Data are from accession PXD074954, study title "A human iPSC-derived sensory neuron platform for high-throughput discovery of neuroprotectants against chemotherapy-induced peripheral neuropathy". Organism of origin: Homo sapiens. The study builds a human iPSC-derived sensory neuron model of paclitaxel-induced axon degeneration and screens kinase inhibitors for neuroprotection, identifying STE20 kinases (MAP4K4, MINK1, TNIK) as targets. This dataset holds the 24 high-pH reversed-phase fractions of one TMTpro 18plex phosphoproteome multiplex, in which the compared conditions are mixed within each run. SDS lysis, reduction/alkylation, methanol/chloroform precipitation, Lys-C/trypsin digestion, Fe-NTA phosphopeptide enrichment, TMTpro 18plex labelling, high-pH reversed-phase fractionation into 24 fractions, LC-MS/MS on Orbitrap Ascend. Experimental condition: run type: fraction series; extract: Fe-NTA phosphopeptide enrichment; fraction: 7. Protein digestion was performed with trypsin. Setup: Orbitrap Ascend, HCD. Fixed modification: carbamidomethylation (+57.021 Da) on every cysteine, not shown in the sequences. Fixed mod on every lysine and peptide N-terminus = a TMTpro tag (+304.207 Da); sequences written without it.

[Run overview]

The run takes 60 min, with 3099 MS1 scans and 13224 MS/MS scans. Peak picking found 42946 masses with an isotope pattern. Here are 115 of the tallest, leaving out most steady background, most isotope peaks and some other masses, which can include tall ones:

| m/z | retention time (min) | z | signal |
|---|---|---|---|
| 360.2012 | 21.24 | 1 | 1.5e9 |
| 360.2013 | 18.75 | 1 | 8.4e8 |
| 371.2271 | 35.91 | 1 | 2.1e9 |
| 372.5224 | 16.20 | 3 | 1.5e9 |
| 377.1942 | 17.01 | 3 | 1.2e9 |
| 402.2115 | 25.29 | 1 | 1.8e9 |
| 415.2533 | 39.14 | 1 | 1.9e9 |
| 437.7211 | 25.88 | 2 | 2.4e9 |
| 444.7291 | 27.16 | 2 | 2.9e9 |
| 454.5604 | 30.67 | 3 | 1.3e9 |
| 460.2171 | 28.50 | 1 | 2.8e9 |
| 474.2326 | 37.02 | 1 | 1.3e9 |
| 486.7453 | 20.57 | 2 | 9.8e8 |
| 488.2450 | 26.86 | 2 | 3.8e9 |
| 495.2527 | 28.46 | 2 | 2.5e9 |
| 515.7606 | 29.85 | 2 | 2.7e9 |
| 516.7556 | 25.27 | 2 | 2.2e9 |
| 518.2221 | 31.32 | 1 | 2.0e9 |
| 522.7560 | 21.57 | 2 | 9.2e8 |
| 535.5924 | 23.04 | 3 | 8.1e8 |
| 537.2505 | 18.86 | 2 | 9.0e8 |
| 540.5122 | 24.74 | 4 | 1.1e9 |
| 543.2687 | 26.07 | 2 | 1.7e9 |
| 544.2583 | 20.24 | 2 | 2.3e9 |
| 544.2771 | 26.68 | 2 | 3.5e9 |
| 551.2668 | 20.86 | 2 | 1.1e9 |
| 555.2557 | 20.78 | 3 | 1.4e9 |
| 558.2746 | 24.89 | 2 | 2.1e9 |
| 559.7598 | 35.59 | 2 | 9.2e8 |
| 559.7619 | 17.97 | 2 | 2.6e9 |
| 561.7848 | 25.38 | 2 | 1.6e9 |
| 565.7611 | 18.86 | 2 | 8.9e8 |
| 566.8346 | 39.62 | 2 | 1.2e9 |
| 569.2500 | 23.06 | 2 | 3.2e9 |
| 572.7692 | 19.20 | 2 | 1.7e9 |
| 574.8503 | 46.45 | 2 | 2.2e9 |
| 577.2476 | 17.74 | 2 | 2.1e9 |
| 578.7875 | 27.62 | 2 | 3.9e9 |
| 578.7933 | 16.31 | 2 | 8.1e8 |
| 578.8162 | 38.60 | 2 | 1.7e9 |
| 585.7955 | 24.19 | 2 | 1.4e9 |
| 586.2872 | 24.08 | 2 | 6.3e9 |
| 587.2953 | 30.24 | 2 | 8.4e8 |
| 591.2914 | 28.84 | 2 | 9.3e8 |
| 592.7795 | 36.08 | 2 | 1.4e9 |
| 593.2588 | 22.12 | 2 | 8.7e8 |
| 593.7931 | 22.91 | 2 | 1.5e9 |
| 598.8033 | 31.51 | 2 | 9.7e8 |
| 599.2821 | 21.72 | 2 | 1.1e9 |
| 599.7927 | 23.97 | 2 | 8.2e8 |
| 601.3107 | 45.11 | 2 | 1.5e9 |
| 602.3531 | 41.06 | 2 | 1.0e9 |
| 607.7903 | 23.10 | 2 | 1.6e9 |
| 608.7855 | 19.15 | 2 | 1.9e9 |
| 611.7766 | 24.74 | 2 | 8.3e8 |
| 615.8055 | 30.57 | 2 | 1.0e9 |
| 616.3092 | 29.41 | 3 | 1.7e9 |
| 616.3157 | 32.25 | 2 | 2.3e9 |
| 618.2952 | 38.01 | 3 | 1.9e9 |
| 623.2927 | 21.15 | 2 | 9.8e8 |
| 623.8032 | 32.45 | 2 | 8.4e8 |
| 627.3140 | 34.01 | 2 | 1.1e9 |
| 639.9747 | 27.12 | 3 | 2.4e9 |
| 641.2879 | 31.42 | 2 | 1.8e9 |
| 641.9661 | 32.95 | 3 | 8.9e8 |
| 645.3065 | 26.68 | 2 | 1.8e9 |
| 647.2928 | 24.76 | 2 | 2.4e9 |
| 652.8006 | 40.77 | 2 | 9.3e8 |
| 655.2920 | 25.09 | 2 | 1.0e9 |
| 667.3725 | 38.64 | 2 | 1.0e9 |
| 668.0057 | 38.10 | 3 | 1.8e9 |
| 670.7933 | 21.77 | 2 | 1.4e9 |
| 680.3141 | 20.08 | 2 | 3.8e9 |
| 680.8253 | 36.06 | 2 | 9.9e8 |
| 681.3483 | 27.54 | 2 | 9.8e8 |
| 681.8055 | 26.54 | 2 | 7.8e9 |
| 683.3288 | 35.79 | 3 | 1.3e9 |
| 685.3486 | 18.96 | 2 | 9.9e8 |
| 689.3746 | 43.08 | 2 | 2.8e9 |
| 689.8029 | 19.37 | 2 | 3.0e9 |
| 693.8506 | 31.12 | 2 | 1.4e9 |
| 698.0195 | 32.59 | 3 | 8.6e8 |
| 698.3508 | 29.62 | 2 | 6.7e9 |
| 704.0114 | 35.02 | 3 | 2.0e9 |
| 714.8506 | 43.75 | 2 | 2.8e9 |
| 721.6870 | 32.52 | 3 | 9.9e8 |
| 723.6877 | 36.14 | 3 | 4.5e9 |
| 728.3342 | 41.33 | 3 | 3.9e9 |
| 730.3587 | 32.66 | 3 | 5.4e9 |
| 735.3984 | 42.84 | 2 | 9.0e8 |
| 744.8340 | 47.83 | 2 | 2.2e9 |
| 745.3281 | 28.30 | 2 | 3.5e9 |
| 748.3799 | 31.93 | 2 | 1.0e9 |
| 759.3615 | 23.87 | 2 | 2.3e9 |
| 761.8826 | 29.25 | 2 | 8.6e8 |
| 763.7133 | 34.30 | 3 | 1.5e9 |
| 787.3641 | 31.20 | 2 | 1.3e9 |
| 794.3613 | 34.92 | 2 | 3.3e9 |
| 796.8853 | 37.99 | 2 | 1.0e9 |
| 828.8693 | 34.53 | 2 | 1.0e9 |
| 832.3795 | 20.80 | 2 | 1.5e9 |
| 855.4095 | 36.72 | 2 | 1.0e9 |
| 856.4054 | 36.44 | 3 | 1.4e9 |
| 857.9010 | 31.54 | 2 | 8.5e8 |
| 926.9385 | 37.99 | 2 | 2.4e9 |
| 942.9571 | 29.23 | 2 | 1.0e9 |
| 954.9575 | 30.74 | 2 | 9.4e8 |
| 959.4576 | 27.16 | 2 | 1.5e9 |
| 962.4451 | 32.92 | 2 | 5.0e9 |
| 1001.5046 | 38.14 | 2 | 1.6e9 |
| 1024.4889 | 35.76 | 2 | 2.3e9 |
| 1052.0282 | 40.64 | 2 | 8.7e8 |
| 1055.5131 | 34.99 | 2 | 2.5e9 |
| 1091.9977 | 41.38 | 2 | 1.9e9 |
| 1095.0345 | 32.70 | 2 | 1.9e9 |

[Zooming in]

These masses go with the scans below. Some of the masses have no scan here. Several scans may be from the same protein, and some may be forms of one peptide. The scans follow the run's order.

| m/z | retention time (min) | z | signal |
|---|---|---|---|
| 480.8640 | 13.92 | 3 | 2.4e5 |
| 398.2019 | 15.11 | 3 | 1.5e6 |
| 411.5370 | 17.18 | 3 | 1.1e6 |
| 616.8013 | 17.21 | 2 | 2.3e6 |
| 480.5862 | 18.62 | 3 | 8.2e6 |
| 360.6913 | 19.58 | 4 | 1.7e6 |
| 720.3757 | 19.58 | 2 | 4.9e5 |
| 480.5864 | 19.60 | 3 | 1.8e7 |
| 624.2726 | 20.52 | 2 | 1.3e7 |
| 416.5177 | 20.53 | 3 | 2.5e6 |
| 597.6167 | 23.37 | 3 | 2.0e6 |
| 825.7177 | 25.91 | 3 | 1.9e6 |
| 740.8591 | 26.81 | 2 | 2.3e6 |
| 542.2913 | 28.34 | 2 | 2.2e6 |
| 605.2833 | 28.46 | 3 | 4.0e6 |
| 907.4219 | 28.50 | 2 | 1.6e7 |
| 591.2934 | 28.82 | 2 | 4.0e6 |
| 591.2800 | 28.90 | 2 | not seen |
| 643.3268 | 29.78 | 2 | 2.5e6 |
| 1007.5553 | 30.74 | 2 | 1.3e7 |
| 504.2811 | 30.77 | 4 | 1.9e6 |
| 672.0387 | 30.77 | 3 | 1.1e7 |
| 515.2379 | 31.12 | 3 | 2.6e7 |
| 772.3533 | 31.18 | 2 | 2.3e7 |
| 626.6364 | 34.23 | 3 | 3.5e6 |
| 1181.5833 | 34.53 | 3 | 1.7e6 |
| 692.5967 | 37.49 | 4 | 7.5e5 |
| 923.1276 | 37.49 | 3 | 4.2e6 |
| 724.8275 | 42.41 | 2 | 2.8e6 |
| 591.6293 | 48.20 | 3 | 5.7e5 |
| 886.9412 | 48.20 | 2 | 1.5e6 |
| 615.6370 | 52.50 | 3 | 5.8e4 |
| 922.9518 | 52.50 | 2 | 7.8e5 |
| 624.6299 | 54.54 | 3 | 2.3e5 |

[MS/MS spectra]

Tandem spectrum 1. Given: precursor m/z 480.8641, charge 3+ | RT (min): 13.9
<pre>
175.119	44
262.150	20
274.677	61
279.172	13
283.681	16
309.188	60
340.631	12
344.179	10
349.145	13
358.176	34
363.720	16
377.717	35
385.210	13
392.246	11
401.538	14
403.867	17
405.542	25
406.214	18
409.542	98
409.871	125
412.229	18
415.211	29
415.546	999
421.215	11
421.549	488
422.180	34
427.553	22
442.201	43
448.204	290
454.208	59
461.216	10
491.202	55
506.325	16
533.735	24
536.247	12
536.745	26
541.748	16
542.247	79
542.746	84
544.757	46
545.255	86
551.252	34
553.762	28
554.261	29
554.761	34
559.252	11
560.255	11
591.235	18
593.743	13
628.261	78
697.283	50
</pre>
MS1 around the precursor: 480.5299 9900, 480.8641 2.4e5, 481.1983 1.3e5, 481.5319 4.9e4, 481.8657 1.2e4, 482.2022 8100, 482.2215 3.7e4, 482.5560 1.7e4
Proposed sequence: SRS[Phospho]HS[Phospho]CSR (near certain, 98%)
Fragment ions: y1 at 175.119 | y2 at 262.150 | b2^2 at 274.677 | b3-H3PO4^2 at 309.188 | b3^2 at 358.176 | b4-H3PO4^2 at 377.717 | b1 at 392.246 | y3 at 422.180 | prec-H3PO4^3 at 448.204 | b5-H3PO4^2 at 461.216 | y4-H3PO4 at 491.202 | y5-H3PO4 at 628.261

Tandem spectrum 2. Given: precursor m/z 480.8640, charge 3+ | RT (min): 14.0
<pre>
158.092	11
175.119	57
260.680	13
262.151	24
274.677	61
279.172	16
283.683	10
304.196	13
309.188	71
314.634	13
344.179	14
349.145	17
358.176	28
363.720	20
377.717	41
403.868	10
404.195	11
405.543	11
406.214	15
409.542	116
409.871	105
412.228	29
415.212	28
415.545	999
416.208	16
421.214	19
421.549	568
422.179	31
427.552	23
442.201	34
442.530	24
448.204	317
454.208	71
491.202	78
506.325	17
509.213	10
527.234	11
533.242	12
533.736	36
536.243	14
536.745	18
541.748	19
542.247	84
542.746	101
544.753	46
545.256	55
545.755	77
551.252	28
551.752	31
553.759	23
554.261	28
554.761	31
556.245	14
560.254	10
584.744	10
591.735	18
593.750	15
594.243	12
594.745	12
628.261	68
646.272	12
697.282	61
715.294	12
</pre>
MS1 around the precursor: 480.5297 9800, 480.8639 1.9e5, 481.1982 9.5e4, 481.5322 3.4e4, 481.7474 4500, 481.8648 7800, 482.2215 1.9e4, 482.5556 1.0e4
The same precursor as scan 1 and at about the same time. A modification may sit on another residue here, which would move the fragments between the two sites. Recurring here: that scan's b3^2, y1, y2 and y3.
Proposed sequence: S[Phospho]RSHS[Phospho]CSR (toss-up, 55%); alternatively SRS[Phospho]HS[Phospho]CSR (toss-up, 40%)
Positional isomers that this scan does not fully resolve.
Fragment ions for the leading candidate: y1-NH3 at 158.092 | y1 at 175.119 | y2 at 262.151 | b3-H3PO4^2 at 309.188 | y5-H3PO4^2 at 314.634 | b3^2 at 358.176 | b4-H3PO4^2 at 377.717 | y3 at 422.179 | prec-H3PO4^3 at 448.204 | y4-H3PO4 at 491.202 | b7-H3PO4^2 at 584.744 | y5-H3PO4 at 628.261 | y6-H3PO4 at 715.294

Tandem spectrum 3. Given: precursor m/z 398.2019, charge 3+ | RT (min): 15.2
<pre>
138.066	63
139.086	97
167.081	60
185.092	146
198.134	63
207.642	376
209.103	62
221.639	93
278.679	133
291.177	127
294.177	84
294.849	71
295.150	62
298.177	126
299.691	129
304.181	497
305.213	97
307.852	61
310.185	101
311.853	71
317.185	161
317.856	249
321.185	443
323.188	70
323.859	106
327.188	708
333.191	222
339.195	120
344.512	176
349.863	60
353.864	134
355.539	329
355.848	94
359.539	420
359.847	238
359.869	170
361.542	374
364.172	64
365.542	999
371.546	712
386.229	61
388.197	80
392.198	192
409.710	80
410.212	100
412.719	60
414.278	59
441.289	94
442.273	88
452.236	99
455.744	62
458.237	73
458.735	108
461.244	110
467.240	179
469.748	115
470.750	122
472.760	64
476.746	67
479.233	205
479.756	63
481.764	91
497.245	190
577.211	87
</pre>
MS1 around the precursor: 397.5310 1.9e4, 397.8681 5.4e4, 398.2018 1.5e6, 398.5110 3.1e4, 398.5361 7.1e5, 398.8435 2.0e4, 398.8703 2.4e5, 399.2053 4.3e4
Proposed sequence: no confident match

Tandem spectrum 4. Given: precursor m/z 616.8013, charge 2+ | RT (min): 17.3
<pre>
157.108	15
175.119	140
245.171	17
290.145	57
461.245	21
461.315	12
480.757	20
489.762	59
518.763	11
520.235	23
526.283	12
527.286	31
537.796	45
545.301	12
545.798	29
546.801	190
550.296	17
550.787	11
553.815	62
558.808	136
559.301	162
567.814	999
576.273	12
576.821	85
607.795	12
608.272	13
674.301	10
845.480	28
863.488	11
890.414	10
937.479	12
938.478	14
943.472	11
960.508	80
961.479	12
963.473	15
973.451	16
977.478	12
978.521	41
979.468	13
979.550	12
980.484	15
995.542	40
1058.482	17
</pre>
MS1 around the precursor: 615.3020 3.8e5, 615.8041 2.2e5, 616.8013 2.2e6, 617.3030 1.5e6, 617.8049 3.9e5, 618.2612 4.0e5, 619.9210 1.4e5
Proposed sequence: RAT[Phospho]TEDR (very likely, 95%)
Fragment ions: y1-H2O at 157.108 | y1 at 175.119 | y2 at 290.145 | b1 at 461.315 | b6-H3PO4^2 at 480.757 | y4 at 520.235 | prec-H3PO4^2 at 567.814 | prec-H2O^2 at 607.795 | b5-H3PO4 at 845.480 | b6-H3PO4 at 960.508 | b6 at 1058.482

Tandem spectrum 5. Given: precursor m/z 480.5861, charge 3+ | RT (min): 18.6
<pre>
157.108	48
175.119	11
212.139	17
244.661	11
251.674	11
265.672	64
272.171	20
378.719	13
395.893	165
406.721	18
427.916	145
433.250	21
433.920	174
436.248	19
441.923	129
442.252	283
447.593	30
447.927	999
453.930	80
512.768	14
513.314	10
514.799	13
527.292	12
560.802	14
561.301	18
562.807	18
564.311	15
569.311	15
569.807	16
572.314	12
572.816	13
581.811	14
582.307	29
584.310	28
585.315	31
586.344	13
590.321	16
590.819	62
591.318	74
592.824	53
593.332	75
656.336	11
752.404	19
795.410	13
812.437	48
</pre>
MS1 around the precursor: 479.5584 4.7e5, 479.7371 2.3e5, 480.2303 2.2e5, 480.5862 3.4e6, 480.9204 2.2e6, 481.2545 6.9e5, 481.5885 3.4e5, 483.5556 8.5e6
Proposed sequence: S[Phospho]RPETGRPR (likely, 65%)
Fragment ions: y1-H2O at 157.108 | y1 at 175.119 | b2-H3PO4^2 at 265.672 | y2 at 272.171 | b4-H3PO4^2 at 378.719 | y7^2 at 406.721 | prec-H3PO4^3 at 447.927 | y5-NH3 at 569.311 | y5 at 586.344 | y7-NH3 at 795.410 | y7 at 812.437

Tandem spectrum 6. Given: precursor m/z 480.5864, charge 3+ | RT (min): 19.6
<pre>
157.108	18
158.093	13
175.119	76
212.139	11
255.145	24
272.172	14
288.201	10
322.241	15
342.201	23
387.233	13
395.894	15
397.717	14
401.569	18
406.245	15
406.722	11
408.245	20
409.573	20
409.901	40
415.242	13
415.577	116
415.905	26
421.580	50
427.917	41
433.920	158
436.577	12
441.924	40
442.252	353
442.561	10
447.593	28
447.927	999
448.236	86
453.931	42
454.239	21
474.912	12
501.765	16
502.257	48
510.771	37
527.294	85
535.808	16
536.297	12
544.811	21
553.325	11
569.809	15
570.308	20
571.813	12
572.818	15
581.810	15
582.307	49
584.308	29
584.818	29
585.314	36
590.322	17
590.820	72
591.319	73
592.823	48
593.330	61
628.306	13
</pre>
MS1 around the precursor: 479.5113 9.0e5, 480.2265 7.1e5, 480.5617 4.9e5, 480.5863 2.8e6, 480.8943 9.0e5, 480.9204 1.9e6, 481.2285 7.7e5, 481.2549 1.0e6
Proposed sequence: S[Phospho]RERPSAPR (near certain, 99%)
Fragment ions: y1-H2O at 157.108 | y1-NH3 at 158.093 | y1 at 175.119 | y2-NH3 at 255.145 | y2 at 272.172 | y6^2 at 342.201 | y7-H2O^2 at 397.717 | y7^2 at 406.722 | b4-H3PO4^2 at 408.245 | internal RER at 442.252 | prec-H3PO4^3 at 447.927 | prec-NH3^3 at 474.912 | y5 at 527.294 | b7-H3PO4^2 at 535.808

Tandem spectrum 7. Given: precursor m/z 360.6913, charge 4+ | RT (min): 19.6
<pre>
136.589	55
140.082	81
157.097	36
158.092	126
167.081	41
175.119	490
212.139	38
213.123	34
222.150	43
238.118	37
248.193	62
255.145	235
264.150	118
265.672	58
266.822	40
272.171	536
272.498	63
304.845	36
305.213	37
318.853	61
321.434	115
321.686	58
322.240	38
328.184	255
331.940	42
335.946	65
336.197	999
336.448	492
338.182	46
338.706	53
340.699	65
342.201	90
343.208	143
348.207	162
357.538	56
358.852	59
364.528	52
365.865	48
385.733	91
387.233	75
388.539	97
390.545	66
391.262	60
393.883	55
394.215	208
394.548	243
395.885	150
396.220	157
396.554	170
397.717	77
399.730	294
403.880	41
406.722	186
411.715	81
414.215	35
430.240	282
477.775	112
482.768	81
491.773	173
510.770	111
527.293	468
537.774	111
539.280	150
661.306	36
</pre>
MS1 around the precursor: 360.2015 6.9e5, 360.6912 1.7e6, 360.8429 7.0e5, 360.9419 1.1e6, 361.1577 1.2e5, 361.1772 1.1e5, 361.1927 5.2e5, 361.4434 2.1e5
The same neutral mass as scan 6, in a different charge state and at about the same time. Shared peaks include scan 6's y1, y2, y5, y6^2 and y7^2.
Proposed sequence: S[Phospho]RERPSAPR (near certain, 99%)
Fragment ions: y2^2 at 136.589 | y1-NH3 at 158.092 | y1 at 175.119 | y2-NH3 at 255.145 | y5^2 at 264.150 | b2-H3PO4^2 at 265.672 | y2 at 272.171 | cleaved tag at 305.213 | prec-H3PO4^4 at 336.197 | prec-H3PO4^4+i at 336.448 | y6^2 at 342.201 | y3 at 343.208 | y7-H2O^2 at 397.717 | y7^2 at 406.722 | y4 at 430.240 | y5 at 527.293

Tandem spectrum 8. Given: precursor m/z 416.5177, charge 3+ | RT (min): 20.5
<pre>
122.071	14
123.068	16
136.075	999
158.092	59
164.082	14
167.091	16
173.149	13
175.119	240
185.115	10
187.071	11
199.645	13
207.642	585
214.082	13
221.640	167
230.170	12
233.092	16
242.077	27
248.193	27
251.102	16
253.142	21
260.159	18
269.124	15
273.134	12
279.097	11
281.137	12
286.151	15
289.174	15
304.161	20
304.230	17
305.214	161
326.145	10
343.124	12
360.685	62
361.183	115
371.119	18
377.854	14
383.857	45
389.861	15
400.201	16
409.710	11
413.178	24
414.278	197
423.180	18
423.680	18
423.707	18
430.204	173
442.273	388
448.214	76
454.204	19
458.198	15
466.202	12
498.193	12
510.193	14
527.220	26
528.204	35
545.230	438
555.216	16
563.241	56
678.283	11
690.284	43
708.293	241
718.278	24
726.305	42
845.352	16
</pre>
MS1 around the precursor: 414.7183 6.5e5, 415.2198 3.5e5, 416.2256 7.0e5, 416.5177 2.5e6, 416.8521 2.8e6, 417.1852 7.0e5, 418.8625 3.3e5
Proposed sequence: HYDS[Phospho]GER (near certain, 99%)
Fragment ions: imm Y at 136.075 | y1-NH3 at 158.092 | y1 at 175.119 | internal GE at 187.071 | b1^2 at 221.640 | internal YD-CO at 251.102 | internal YD at 279.097 | y2-H2O at 286.151 | y2 at 304.161 | cleaved tag at 305.214 | b3^2 at 360.685 | y3 at 361.183 | prec-H3PO4^3 at 383.857 | a1 at 414.278 | b5-H3PO4^2 at 423.707 | y4-H3PO4 at 430.204 | b1 at 442.273 | y5-H3PO4 at 545.230 | y6-H3PO4 at 708.293

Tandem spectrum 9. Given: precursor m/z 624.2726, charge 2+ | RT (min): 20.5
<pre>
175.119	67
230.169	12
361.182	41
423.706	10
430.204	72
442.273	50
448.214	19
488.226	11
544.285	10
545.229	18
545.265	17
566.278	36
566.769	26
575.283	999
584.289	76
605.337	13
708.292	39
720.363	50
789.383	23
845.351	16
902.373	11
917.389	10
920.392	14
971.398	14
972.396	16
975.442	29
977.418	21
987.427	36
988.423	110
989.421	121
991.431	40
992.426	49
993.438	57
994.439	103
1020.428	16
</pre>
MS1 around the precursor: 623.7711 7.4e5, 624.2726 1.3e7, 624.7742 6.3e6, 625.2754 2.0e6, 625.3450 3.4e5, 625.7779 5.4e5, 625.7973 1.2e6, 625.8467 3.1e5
The same neutral mass as scan 8, at another charge and at about the same time. Shared peaks include that scan's b1, y1 and y3.
Proposed sequence: HYDS[Phospho]GER (near certain, 99%)
Fragment ions: y1 at 175.119 | y3 at 361.182 | b5-H3PO4^2 at 423.706 | y4-H3PO4 at 430.204 | b1 at 442.273 | b6-H3PO4^2 at 488.226 | y5-H3PO4 at 545.229 | prec-H3PO4^2 at 575.283 | b2 at 605.337 | y6-H3PO4 at 708.292 | b3 at 720.363 | b4-H3PO4 at 789.383 | b6-H3PO4 at 975.442

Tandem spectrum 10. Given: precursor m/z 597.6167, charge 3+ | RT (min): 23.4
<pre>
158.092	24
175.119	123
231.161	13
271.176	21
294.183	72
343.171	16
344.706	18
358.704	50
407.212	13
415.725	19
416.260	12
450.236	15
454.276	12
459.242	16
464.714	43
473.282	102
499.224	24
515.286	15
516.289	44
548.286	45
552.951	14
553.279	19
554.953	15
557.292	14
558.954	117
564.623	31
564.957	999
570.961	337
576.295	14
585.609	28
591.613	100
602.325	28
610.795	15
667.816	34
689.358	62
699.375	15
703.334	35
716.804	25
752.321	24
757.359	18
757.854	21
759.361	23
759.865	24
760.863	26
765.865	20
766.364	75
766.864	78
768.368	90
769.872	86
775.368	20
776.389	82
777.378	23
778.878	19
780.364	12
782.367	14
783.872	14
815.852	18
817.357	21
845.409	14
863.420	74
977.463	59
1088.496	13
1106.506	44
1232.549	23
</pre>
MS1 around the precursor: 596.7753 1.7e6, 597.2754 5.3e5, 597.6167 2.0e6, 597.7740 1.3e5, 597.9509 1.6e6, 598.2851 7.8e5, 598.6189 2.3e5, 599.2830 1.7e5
Proposed sequence: RGS[Phospho]ENSSSEGGALR (near certain, 99%)
Fragment ions: y1-NH3 at 158.092 | y1 at 175.119 | b1^2 at 231.161 | y2-NH3 at 271.176 | b3-H3PO4^2 at 294.183 | b3^2 at 343.171 | b4-H3PO4^2 at 358.704 | b5-H3PO4^2 at 415.725 | y4 at 416.260 | b6-H3PO4^2 at 459.242 | b5^2 at 464.714 | y5 at 473.282 | b6-H2O^2 at 499.224 | prec-H3PO4^3 at 564.957 | prec-H2O^3 at 591.613 | y6 at 602.325 | b9-H3PO4^2 at 610.795 | b11-H3PO4^2 at 667.816 | y7 at 689.358 | b12-H3PO4^2 at 703.334 | b11^2 at 716.804 | b12^2 at 752.321 | y8-NH3 at 759.361 | y8 at 776.389 | y9-H2O at 845.409 | y9 at 863.420 | y10 at 977.463 | y11-H2O at 1088.496 | y11 at 1106.506 | y13-H3PO4 at 1232.549

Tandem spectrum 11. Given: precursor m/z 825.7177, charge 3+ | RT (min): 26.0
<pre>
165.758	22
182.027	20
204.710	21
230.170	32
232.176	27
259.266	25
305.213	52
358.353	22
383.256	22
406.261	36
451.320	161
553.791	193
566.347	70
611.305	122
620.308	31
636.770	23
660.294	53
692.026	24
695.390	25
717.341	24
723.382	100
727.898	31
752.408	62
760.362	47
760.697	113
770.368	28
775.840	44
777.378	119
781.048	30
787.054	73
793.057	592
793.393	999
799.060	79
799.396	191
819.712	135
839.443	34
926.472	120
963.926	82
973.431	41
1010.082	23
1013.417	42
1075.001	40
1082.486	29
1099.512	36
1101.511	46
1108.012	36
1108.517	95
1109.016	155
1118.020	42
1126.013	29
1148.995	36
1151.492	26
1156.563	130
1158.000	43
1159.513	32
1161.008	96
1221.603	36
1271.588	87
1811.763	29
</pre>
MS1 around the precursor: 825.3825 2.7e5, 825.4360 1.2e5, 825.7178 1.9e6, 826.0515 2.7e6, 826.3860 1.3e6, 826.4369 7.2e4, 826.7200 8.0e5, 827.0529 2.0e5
Proposed sequence: TSTES[Phospho]RGTDTESSGEDK (toss-up, 55%); alternatively TSTESRGT[Phospho]DTESSGEDK (long shot, 35%)
Positional isomers that this scan does not fully resolve.
Fragment ions for the leading candidate: cleaved tag at 305.213 | b1 at 406.261 | y1 at 451.320 | b8-H3PO4^2 at 553.791 | y2 at 566.347 | b9-H3PO4^2 at 611.305 | b9^2 at 660.294 | y3 at 695.390 | b4 at 723.382 | y4 at 752.408 | prec-H3PO4^3 at 793.057 | y12^2 at 793.393 | prec-H2O^3 at 819.712 | y5 at 839.443 | y6 at 926.472 | b16-H3PO4^2 at 963.926 | y8 at 1156.563 | b9-H3PO4 at 1221.603 | y9 at 1271.588

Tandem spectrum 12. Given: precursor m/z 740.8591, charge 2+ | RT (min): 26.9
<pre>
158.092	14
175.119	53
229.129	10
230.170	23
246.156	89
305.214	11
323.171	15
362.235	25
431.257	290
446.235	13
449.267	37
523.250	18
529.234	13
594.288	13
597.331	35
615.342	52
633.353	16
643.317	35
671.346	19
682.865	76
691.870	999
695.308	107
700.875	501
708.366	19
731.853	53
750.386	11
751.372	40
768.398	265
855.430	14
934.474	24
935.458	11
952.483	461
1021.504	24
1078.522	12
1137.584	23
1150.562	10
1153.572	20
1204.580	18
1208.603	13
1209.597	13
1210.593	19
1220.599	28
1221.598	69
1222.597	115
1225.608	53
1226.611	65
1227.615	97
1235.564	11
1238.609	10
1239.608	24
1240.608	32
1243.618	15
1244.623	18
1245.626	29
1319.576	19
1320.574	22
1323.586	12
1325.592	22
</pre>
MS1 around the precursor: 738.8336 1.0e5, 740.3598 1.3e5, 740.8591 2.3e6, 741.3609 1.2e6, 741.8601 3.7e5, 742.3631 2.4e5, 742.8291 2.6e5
Proposed sequence: GS[Phospho]PSPPQAEAR (near certain, 99%)
Fragment ions: y1-NH3 at 158.092 | y1 at 175.119 | y2-NH3 at 229.129 | y2 at 246.156 | cleaved tag at 305.214 | internal PPQ at 323.171 | b1 at 362.235 | b2-H3PO4 at 431.257 | y4 at 446.235 | internal PPQAE at 523.250 | b2 at 529.234 | internal PPQAEA at 594.288 | b4-H3PO4 at 615.342 | y6 at 671.346 | prec-H3PO4^2 at 691.870 | b4-H2O at 695.308 | prec-H2O^2 at 731.853 | y7-H2O at 750.386 | y7-NH3 at 751.372 | y7 at 768.398 | y8 at 855.430 | y9-H2O at 934.474 | y9-NH3 at 935.458 | y9 at 952.483 | y10-H3PO4 at 1021.504 | b9-H3PO4 at 1137.584 | b9 at 1235.564

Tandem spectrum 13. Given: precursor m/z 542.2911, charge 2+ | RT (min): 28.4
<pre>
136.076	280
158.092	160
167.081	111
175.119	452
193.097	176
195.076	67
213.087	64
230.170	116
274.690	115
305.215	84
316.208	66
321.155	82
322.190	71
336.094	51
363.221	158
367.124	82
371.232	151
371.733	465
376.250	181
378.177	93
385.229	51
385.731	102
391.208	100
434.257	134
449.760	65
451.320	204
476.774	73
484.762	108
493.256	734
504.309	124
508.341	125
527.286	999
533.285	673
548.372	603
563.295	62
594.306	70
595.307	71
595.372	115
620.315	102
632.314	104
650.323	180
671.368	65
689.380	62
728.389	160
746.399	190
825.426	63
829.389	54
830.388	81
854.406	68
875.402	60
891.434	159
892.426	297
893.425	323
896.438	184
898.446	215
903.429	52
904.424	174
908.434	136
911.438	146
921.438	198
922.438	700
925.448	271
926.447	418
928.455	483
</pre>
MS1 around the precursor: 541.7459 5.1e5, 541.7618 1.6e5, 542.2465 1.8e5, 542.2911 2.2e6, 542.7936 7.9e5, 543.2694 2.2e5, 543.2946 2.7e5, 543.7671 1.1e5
Proposed sequence: ESS[Dehydrated]VGYR (likely, 70%); alternatively ES[Dehydrated]SVGYR (long shot, 15%)
Positional isomers that this scan does not fully resolve.
Fragment ions for the leading candidate: imm Y at 136.076 | y1-NH3 at 158.092 | y1 at 175.119 | cleaved tag at 305.215 | y2-NH3 at 321.155 | y3-NH3 at 378.177 | b1 at 434.257 | prec-H2O^2 at 533.285 | y5 at 563.295 | y6-H2O at 632.314 | y6 at 650.323 | b4-H2O at 671.368 | b4 at 689.380 | b5-H2O at 728.389 | b5 at 746.399

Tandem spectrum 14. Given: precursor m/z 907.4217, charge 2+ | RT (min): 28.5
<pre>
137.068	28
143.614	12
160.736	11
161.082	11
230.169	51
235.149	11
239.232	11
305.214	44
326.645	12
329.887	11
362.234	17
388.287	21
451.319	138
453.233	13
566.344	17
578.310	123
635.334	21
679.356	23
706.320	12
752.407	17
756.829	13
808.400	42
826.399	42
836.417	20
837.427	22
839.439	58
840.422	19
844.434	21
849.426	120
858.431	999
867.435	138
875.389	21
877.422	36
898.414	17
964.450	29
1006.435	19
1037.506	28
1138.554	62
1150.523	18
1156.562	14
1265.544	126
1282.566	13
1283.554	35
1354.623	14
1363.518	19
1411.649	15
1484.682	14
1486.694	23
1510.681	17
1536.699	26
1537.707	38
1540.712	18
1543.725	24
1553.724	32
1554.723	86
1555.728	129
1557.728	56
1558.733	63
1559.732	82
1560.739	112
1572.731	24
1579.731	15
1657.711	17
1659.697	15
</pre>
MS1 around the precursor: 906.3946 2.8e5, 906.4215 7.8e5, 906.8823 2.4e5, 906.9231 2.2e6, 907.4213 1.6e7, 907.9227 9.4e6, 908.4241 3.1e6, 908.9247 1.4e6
Proposed sequence: GTDTES[Phospho]SGEDK (near certain, 98%)
Fragment ions: cleaved tag at 305.214 | b1 at 362.234 | y1 at 451.319 | y2 at 566.344 | b3 at 578.310 | b4 at 679.356 | y4 at 752.407 | b5 at 808.400 | y5 at 839.439 | prec-H3PO4^2 at 858.431 | b6-H3PO4 at 877.422 | prec-H2O^2 at 898.414 | b7-H3PO4 at 964.450 | y6 at 1006.435 | y7-H3PO4 at 1037.506 | y8-H3PO4 at 1138.554 | b9-H3PO4 at 1150.523 | b10-H3PO4 at 1265.544 | y10-H3PO4 at 1354.623 | b10 at 1363.518

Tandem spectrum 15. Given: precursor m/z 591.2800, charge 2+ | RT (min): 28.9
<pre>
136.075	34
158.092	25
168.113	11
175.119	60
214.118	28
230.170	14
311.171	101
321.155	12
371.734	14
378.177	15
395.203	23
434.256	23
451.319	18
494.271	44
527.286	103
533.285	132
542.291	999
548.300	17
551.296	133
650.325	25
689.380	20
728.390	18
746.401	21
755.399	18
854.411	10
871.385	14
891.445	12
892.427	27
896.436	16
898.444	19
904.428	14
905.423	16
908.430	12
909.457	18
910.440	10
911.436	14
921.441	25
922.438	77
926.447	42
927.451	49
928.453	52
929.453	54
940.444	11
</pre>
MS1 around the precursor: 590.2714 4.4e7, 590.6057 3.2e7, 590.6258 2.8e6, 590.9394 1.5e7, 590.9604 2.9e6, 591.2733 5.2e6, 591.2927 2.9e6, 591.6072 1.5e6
Proposed sequence: ES[Phospho]SVGYR (toss-up, 50%); alternatively ESS[Phospho]VGYR (toss-up, 45%)
Positional isomers that this scan does not fully resolve.
Fragment ions for the leading candidate: imm Y at 136.075 | y1-NH3 at 158.092 | y1 at 175.119 | y2-NH3 at 321.155 | y3-NH3 at 378.177 | y3 at 395.203 | b1 at 434.256 | y4 at 494.271 | prec-H3PO4^2 at 542.291 | y6-H3PO4 at 650.325 | b4-H3PO4 at 689.380 | b5-H3PO4 at 746.401 | b6-H3PO4 at 909.457

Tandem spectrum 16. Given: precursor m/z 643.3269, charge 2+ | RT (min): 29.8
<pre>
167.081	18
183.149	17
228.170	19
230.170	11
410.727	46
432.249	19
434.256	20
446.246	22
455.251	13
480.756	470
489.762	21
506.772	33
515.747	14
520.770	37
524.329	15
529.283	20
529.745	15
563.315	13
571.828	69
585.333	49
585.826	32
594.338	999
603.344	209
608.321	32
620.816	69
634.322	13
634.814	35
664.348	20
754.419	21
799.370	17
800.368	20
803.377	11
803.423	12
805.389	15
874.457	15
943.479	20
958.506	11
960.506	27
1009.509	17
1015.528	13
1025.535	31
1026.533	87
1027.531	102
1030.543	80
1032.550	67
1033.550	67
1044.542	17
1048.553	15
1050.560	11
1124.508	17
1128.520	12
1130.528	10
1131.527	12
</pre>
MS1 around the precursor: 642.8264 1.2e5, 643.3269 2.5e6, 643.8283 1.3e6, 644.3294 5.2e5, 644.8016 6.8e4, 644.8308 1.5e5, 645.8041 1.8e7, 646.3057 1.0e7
Proposed sequence: no confident match

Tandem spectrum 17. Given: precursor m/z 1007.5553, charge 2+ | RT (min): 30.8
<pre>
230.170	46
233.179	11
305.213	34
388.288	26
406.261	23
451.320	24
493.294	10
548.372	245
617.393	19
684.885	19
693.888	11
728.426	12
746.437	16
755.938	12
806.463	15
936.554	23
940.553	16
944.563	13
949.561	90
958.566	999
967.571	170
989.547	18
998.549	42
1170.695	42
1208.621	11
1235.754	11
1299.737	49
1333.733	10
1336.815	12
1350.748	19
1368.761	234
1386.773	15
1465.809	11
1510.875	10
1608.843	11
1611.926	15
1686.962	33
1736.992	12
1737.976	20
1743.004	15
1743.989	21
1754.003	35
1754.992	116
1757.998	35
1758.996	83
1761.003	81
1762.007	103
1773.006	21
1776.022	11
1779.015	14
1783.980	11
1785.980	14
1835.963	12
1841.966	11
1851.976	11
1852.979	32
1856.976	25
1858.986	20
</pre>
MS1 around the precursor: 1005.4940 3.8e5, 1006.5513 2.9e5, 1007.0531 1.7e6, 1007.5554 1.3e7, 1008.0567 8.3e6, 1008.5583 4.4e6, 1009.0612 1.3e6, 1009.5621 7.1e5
Proposed sequence: TSSTGKES[Phospho]PK (near certain, 99%)
Fragment ions: cleaved tag at 305.213 | b1 at 406.261 | y1 at 451.320 | b2 at 493.294 | y2 at 548.372 | y3-H3PO4 at 617.393 | b8-H3PO4^2 at 684.885 | y4-H3PO4 at 746.437 | y9-H3PO4^2 at 755.938 | prec-H3PO4^2 at 958.566 | prec-H2O^2 at 998.549 | b6 at 1170.695 | y6-H3PO4 at 1235.754 | b7 at 1299.737 | y6 at 1333.733 | y7-H3PO4 at 1336.815 | b8-H3PO4 at 1368.761 | b9-H3PO4 at 1465.809 | y9-H3PO4 at 1510.875 | y9 at 1608.843

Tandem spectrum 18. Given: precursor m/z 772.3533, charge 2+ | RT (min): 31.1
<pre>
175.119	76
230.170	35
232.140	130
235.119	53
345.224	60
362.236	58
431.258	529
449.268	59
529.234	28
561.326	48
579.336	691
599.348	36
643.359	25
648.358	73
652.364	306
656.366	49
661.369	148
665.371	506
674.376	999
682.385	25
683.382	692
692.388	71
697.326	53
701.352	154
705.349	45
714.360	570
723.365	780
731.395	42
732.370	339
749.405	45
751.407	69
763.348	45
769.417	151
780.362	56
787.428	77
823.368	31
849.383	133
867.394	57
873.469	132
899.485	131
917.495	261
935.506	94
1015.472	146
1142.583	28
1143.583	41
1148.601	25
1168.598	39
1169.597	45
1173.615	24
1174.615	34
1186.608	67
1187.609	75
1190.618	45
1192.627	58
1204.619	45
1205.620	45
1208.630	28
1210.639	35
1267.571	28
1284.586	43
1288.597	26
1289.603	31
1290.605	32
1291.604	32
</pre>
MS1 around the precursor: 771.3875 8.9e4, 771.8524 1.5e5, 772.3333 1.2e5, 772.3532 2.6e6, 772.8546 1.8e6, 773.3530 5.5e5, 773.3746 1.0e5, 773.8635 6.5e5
Proposed sequence: GS[Phospho]PATS[Phospho]PHLGR (very likely, 95%)
Fragment ions: y1 at 175.119 | y2 at 232.140 | y3 at 345.224 | b1 at 362.236 | b2-H3PO4 at 431.258 | b2 at 529.234 | y5 at 579.336 | b4-H3PO4 at 599.348 | y6-H3PO4 at 648.358 | b4 at 697.326 | prec-H3PO4^2 at 723.365 | y7-H3PO4 at 749.405 | prec-H2O^2 at 763.348 | b5-H2O at 780.362 | b6-H3PO4 at 867.394 | y9-H3PO4 at 917.495 | y9 at 1015.472

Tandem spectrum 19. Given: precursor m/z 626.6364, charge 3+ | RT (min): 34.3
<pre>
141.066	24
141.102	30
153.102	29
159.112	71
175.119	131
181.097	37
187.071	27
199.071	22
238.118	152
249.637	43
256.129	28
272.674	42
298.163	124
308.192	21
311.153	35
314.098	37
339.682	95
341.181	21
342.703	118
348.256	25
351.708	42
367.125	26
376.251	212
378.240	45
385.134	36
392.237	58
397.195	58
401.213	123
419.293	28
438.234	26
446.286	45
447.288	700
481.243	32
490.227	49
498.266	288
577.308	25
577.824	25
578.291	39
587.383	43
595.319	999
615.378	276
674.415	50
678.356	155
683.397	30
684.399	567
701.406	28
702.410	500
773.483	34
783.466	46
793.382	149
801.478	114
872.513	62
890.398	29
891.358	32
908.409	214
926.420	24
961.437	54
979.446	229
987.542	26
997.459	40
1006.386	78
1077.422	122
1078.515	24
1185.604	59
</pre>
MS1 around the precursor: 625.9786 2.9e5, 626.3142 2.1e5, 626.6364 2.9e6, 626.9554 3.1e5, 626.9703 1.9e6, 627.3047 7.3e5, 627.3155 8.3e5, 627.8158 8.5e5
Proposed sequence: AAPASVADDT[Phospho]PPPER (near certain, 99%)
Fragment ions: y1 at 175.119 | internal AD at 187.071 | internal PAS-H2O at 238.118 | y4^2 at 249.637 | internal PAS at 256.129 | y5^2 at 298.163 | y6-H3PO4^2 at 339.682 | a1 at 348.256 | b1 at 376.251 | y7-H3PO4^2 at 397.195 | y3 at 401.213 | a2 at 419.293 | b2 at 447.288 | y4-NH3 at 481.243 | y9-H3PO4^2 at 490.227 | y4 at 498.266 | y5-H2O at 577.308 | y5-NH3 at 578.291 | a4 at 587.383 | y5 at 595.319 | b4 at 615.378 | a5 at 674.415 | y6-H3PO4 at 678.356 | b5-H2O at 684.399 | b5 at 702.410 | a6 at 773.483 | b6-H2O at 783.466 | y7-H3PO4 at 793.382 | b6 at 801.478 | b7 at 872.513 | y7 at 891.358 | y8-H3PO4 at 908.409 | y9-H3PO4 at 979.446 | b8 at 987.542 | y8 at 1006.386 | y9 at 1077.422 | y10-H3PO4 at 1078.515 | b10-H3PO4 at 1185.604

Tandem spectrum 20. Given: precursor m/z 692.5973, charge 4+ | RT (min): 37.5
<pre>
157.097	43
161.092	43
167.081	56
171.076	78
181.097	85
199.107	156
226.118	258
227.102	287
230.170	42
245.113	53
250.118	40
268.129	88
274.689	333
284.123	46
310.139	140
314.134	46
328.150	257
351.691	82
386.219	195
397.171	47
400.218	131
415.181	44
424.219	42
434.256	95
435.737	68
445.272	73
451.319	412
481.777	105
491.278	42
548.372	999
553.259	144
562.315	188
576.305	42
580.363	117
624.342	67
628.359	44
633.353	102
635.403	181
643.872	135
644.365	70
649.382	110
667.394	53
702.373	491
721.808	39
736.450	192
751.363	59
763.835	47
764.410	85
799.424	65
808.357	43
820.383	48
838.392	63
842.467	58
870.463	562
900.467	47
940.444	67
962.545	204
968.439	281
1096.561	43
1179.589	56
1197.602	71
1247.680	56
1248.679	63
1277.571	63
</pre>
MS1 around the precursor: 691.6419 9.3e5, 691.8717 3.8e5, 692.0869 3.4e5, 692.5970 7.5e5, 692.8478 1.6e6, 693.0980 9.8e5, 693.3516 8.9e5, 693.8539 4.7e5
Proposed sequence: EGAAS[Phospho]PAPETPQPTSPETSPK (near certain, 99%)
Fragment ions: internal TP-H2O at 181.097 | internal TP at 199.107 | internal PQ at 226.118 | internal PE at 227.102 | y2^2 at 274.689 | internal PET-H2O at 310.139 | internal SPE at 314.134 | internal PET at 328.150 | internal TSPE at 415.181 | internal TPQP at 424.219 | b1 at 434.256 | y1 at 451.319 | y6^2 at 481.777 | b2 at 491.278 | y2 at 548.372 | internal PETPQ at 553.259 | b3 at 562.315 | y9^2 at 624.342 | b4 at 633.353 | y3 at 635.403 | b5-H3PO4 at 702.373 | y4 at 736.450 | b6-H3PO4 at 799.424 | b7-H3PO4 at 870.463 | y14^2 at 900.467 | a7 at 940.444 | y6 at 962.545 | b7 at 968.439 | b9-H3PO4 at 1096.561 | b10-H3PO4 at 1197.602 | y9 at 1247.680 | y9+i at 1248.679 | b10-H2O at 1277.571

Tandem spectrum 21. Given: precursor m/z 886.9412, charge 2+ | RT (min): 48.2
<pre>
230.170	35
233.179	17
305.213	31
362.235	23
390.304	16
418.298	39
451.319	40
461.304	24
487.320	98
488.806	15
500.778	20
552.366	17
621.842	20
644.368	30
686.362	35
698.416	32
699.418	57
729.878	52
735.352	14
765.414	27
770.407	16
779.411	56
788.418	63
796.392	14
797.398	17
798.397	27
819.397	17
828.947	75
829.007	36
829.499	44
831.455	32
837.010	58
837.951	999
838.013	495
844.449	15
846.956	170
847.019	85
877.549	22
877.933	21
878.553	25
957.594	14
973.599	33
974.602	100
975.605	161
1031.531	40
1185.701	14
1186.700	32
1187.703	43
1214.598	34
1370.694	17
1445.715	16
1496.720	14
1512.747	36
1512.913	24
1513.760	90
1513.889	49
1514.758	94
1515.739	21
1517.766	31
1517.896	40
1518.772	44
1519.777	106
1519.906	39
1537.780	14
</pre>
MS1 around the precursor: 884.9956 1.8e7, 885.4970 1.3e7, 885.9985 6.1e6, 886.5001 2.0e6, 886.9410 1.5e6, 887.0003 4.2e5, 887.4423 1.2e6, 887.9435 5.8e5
Proposed sequence: GVGGS[Phospho]AERLEESVV (near certain, 99%)
Fragment ions: cleaved tag at 305.213 | b1 at 362.235 | b2 at 461.304 | b8-H3PO4^2 at 500.778 | b10-H3PO4^2 at 621.842 | b5-H3PO4 at 644.368 | b11-H3PO4^2 at 686.362 | b12-H3PO4^2 at 729.878 | b11^2 at 735.352 | b13-H3PO4^2 at 779.411 | b13-H2O^2 at 819.397 | y7 at 831.455 | prec-H3PO4^2 at 837.951 | b7-H3PO4 at 844.449 | prec-H2O^2 at 877.933 | y9 at 1031.531 | y12-H3PO4 at 1214.598

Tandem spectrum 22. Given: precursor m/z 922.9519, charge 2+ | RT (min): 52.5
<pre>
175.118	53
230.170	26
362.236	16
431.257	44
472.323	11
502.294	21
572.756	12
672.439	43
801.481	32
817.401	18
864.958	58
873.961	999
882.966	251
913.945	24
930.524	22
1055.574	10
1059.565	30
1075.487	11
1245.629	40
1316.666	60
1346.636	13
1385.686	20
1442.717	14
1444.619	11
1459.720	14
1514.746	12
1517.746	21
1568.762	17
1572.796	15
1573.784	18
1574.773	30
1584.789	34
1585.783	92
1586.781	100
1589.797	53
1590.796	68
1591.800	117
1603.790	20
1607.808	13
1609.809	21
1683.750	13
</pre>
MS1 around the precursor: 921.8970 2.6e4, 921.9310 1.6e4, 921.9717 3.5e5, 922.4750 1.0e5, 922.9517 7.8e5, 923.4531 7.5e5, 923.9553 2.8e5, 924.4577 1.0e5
Proposed sequence: GS[Phospho]AGEEEESLAILR (near certain, 99%)
Fragment ions: y1 at 175.118 | b1 at 362.236 | b2-H3PO4 at 431.257 | y4 at 472.323 | b3-H3PO4 at 502.294 | y6 at 672.439 | y7 at 801.481 | b6-H3PO4 at 817.401 | prec-H3PO4^2 at 873.961 | prec-H2O^2 at 913.945 | y8 at 930.524 | y9 at 1059.565 | b8-H3PO4 at 1075.487 | y11 at 1245.629 | y12 at 1316.666 | b11-H3PO4 at 1346.636 | y13-H3PO4 at 1385.686 | b11 at 1444.619 | b12-H3PO4 at 1459.720 | b13-H3PO4 at 1572.796

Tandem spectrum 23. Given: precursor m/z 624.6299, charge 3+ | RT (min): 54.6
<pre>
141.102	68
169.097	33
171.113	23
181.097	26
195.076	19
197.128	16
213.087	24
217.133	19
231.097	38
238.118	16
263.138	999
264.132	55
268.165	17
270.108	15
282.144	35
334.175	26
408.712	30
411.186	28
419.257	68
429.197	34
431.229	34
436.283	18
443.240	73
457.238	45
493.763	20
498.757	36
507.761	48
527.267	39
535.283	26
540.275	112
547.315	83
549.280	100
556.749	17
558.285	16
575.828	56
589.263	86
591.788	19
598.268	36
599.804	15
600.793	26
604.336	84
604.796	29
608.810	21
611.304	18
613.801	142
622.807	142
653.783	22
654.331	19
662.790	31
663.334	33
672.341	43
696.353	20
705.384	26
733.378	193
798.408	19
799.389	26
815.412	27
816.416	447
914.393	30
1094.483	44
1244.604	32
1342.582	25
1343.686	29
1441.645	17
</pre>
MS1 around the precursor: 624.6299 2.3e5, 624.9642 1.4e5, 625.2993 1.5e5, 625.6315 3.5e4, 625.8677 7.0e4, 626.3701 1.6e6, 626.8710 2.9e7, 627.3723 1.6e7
Proposed sequence: NQGET[Phospho]PTTEVPAPF (near certain, 99%)
Fragment ions: internal PA-CO at 141.102 | internal PA at 169.097 | internal VP at 197.128 | internal TE-H2O at 213.087 | internal TE at 231.097 | y2 at 263.138 | internal VPA at 268.165 | y3 at 334.175 | b1 at 419.257 | internal PTTE at 429.197 | y4 at 431.229 | b2 at 547.315 | b3 at 604.336 | a4 at 705.384 | b4 at 733.378 | b5-H3PO4 at 816.416 | b5 at 914.393 | b7-H2O at 1094.483 | b9-H3PO4 at 1244.604 | b9 at 1342.582 | b10 at 1441.645

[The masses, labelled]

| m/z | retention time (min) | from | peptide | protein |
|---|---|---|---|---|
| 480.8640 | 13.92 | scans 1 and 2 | SRS[Phospho]HS[Phospho]CSR | NKAP |
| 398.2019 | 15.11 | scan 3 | unassigned | - |
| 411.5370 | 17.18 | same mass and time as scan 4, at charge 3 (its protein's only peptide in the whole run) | RAT[Phospho]TEDR | ARPC1A (rests on one peptide) |
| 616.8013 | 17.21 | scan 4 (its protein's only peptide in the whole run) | RAT[Phospho]TEDR | ARPC1A (rests on one peptide) |
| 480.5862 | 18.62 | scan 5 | S[Phospho]RPETGRPR (uncertain) | - |
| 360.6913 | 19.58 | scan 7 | S[Phospho]RERPSAPR | NKAP |
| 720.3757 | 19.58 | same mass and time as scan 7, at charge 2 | S[Phospho]RERPSAPR | NKAP |
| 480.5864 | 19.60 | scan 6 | S[Phospho]RERPSAPR | NKAP |
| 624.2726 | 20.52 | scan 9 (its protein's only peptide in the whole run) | HYDS[Phospho]GER | PAAT (rests on one peptide) |
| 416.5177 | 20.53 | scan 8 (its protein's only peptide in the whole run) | HYDS[Phospho]GER | PAAT (rests on one peptide) |
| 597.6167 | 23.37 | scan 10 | RGS[Phospho]ENSSSEGGALR | MCF2L |
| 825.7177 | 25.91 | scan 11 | TSTES[Phospho]RGTDTESSGEDK (site uncertain) | DCAF8 |
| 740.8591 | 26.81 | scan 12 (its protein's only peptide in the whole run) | GS[Phospho]PSPPQAEAR | SHKBP1 (rests on one peptide) |
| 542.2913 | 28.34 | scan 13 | ESS[Dehydrated]VGYR (site uncertain) | RIN1 |
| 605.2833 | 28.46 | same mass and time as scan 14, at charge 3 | GTDTES[Phospho]SGEDK | DCAF8 |
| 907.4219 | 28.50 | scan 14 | GTDTES[Phospho]SGEDK | DCAF8 |
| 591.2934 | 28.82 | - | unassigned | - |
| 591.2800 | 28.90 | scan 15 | ES[Phospho]SVGYR (site uncertain) | RIN1 |
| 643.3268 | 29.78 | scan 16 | unassigned | - |
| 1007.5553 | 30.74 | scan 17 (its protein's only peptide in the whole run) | TSSTGKES[Phospho]PK | CDK14 (rests on one peptide) |
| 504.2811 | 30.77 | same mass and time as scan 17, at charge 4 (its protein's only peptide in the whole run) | TSSTGKES[Phospho]PK | CDK14 (rests on one peptide) |
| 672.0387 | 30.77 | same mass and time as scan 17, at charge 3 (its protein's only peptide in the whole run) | TSSTGKES[Phospho]PK | CDK14 (rests on one peptide) |
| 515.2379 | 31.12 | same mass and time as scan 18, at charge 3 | GS[Phospho]PATS[Phospho]PHLGR | RIN1 |
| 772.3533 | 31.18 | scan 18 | GS[Phospho]PATS[Phospho]PHLGR | RIN1 |
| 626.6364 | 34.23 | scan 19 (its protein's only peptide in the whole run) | AAPASVADDT[Phospho]PPPER | CXXC5 (rests on one peptide) |
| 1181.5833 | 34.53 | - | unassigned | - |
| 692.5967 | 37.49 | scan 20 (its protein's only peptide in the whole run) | EGAAS[Phospho]PAPETPQPTSPETSPK | CCDC9 (rests on one peptide) |
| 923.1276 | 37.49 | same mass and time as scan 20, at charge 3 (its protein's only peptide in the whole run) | EGAAS[Phospho]PAPETPQPTSPETSPK | CCDC9 (rests on one peptide) |
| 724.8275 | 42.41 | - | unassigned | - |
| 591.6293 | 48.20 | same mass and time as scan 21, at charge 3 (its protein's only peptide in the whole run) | GVGGS[Phospho]AERLEESVV | LRFN4 (rests on one peptide) |
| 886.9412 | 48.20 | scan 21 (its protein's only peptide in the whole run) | GVGGS[Phospho]AERLEESVV | LRFN4 (rests on one peptide) |
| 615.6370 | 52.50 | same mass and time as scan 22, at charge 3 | GS[Phospho]AGEEEESLAILR | MCF2L |
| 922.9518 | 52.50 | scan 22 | GS[Phospho]AGEEEESLAILR | MCF2L |
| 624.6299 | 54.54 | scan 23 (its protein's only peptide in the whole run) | NQGET[Phospho]PTTEVPAPF | CDC23 (rests on one peptide) |

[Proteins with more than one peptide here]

- Scans 1, 2, 6 and 7: 2 peptides of NF-kappa-B-activating protein (NKAP, Q8N5F7). These scans cover residues 42-49 and 80-88 of its 415 residues.
- Scans 10 and 22: 2 peptides of Guanine nucleotide exchange factor DBS (MCF2L, O15068). These scans cover residues 587-600 and 619-632 of its 1137 residues.
- Scans 11 and 14: 2 peptides of DDB1- and CUL4-associated factor 8 (DCAF8, Q5TAQ9). These scans cover residues 60-76 of its 597 residues.
- Scans 13, 15 and 18: 2 peptides of Ras and Rab interactor 1 (RIN1, Q13671). These scans cover residues 290-296 and 332-342 of its 783 residues.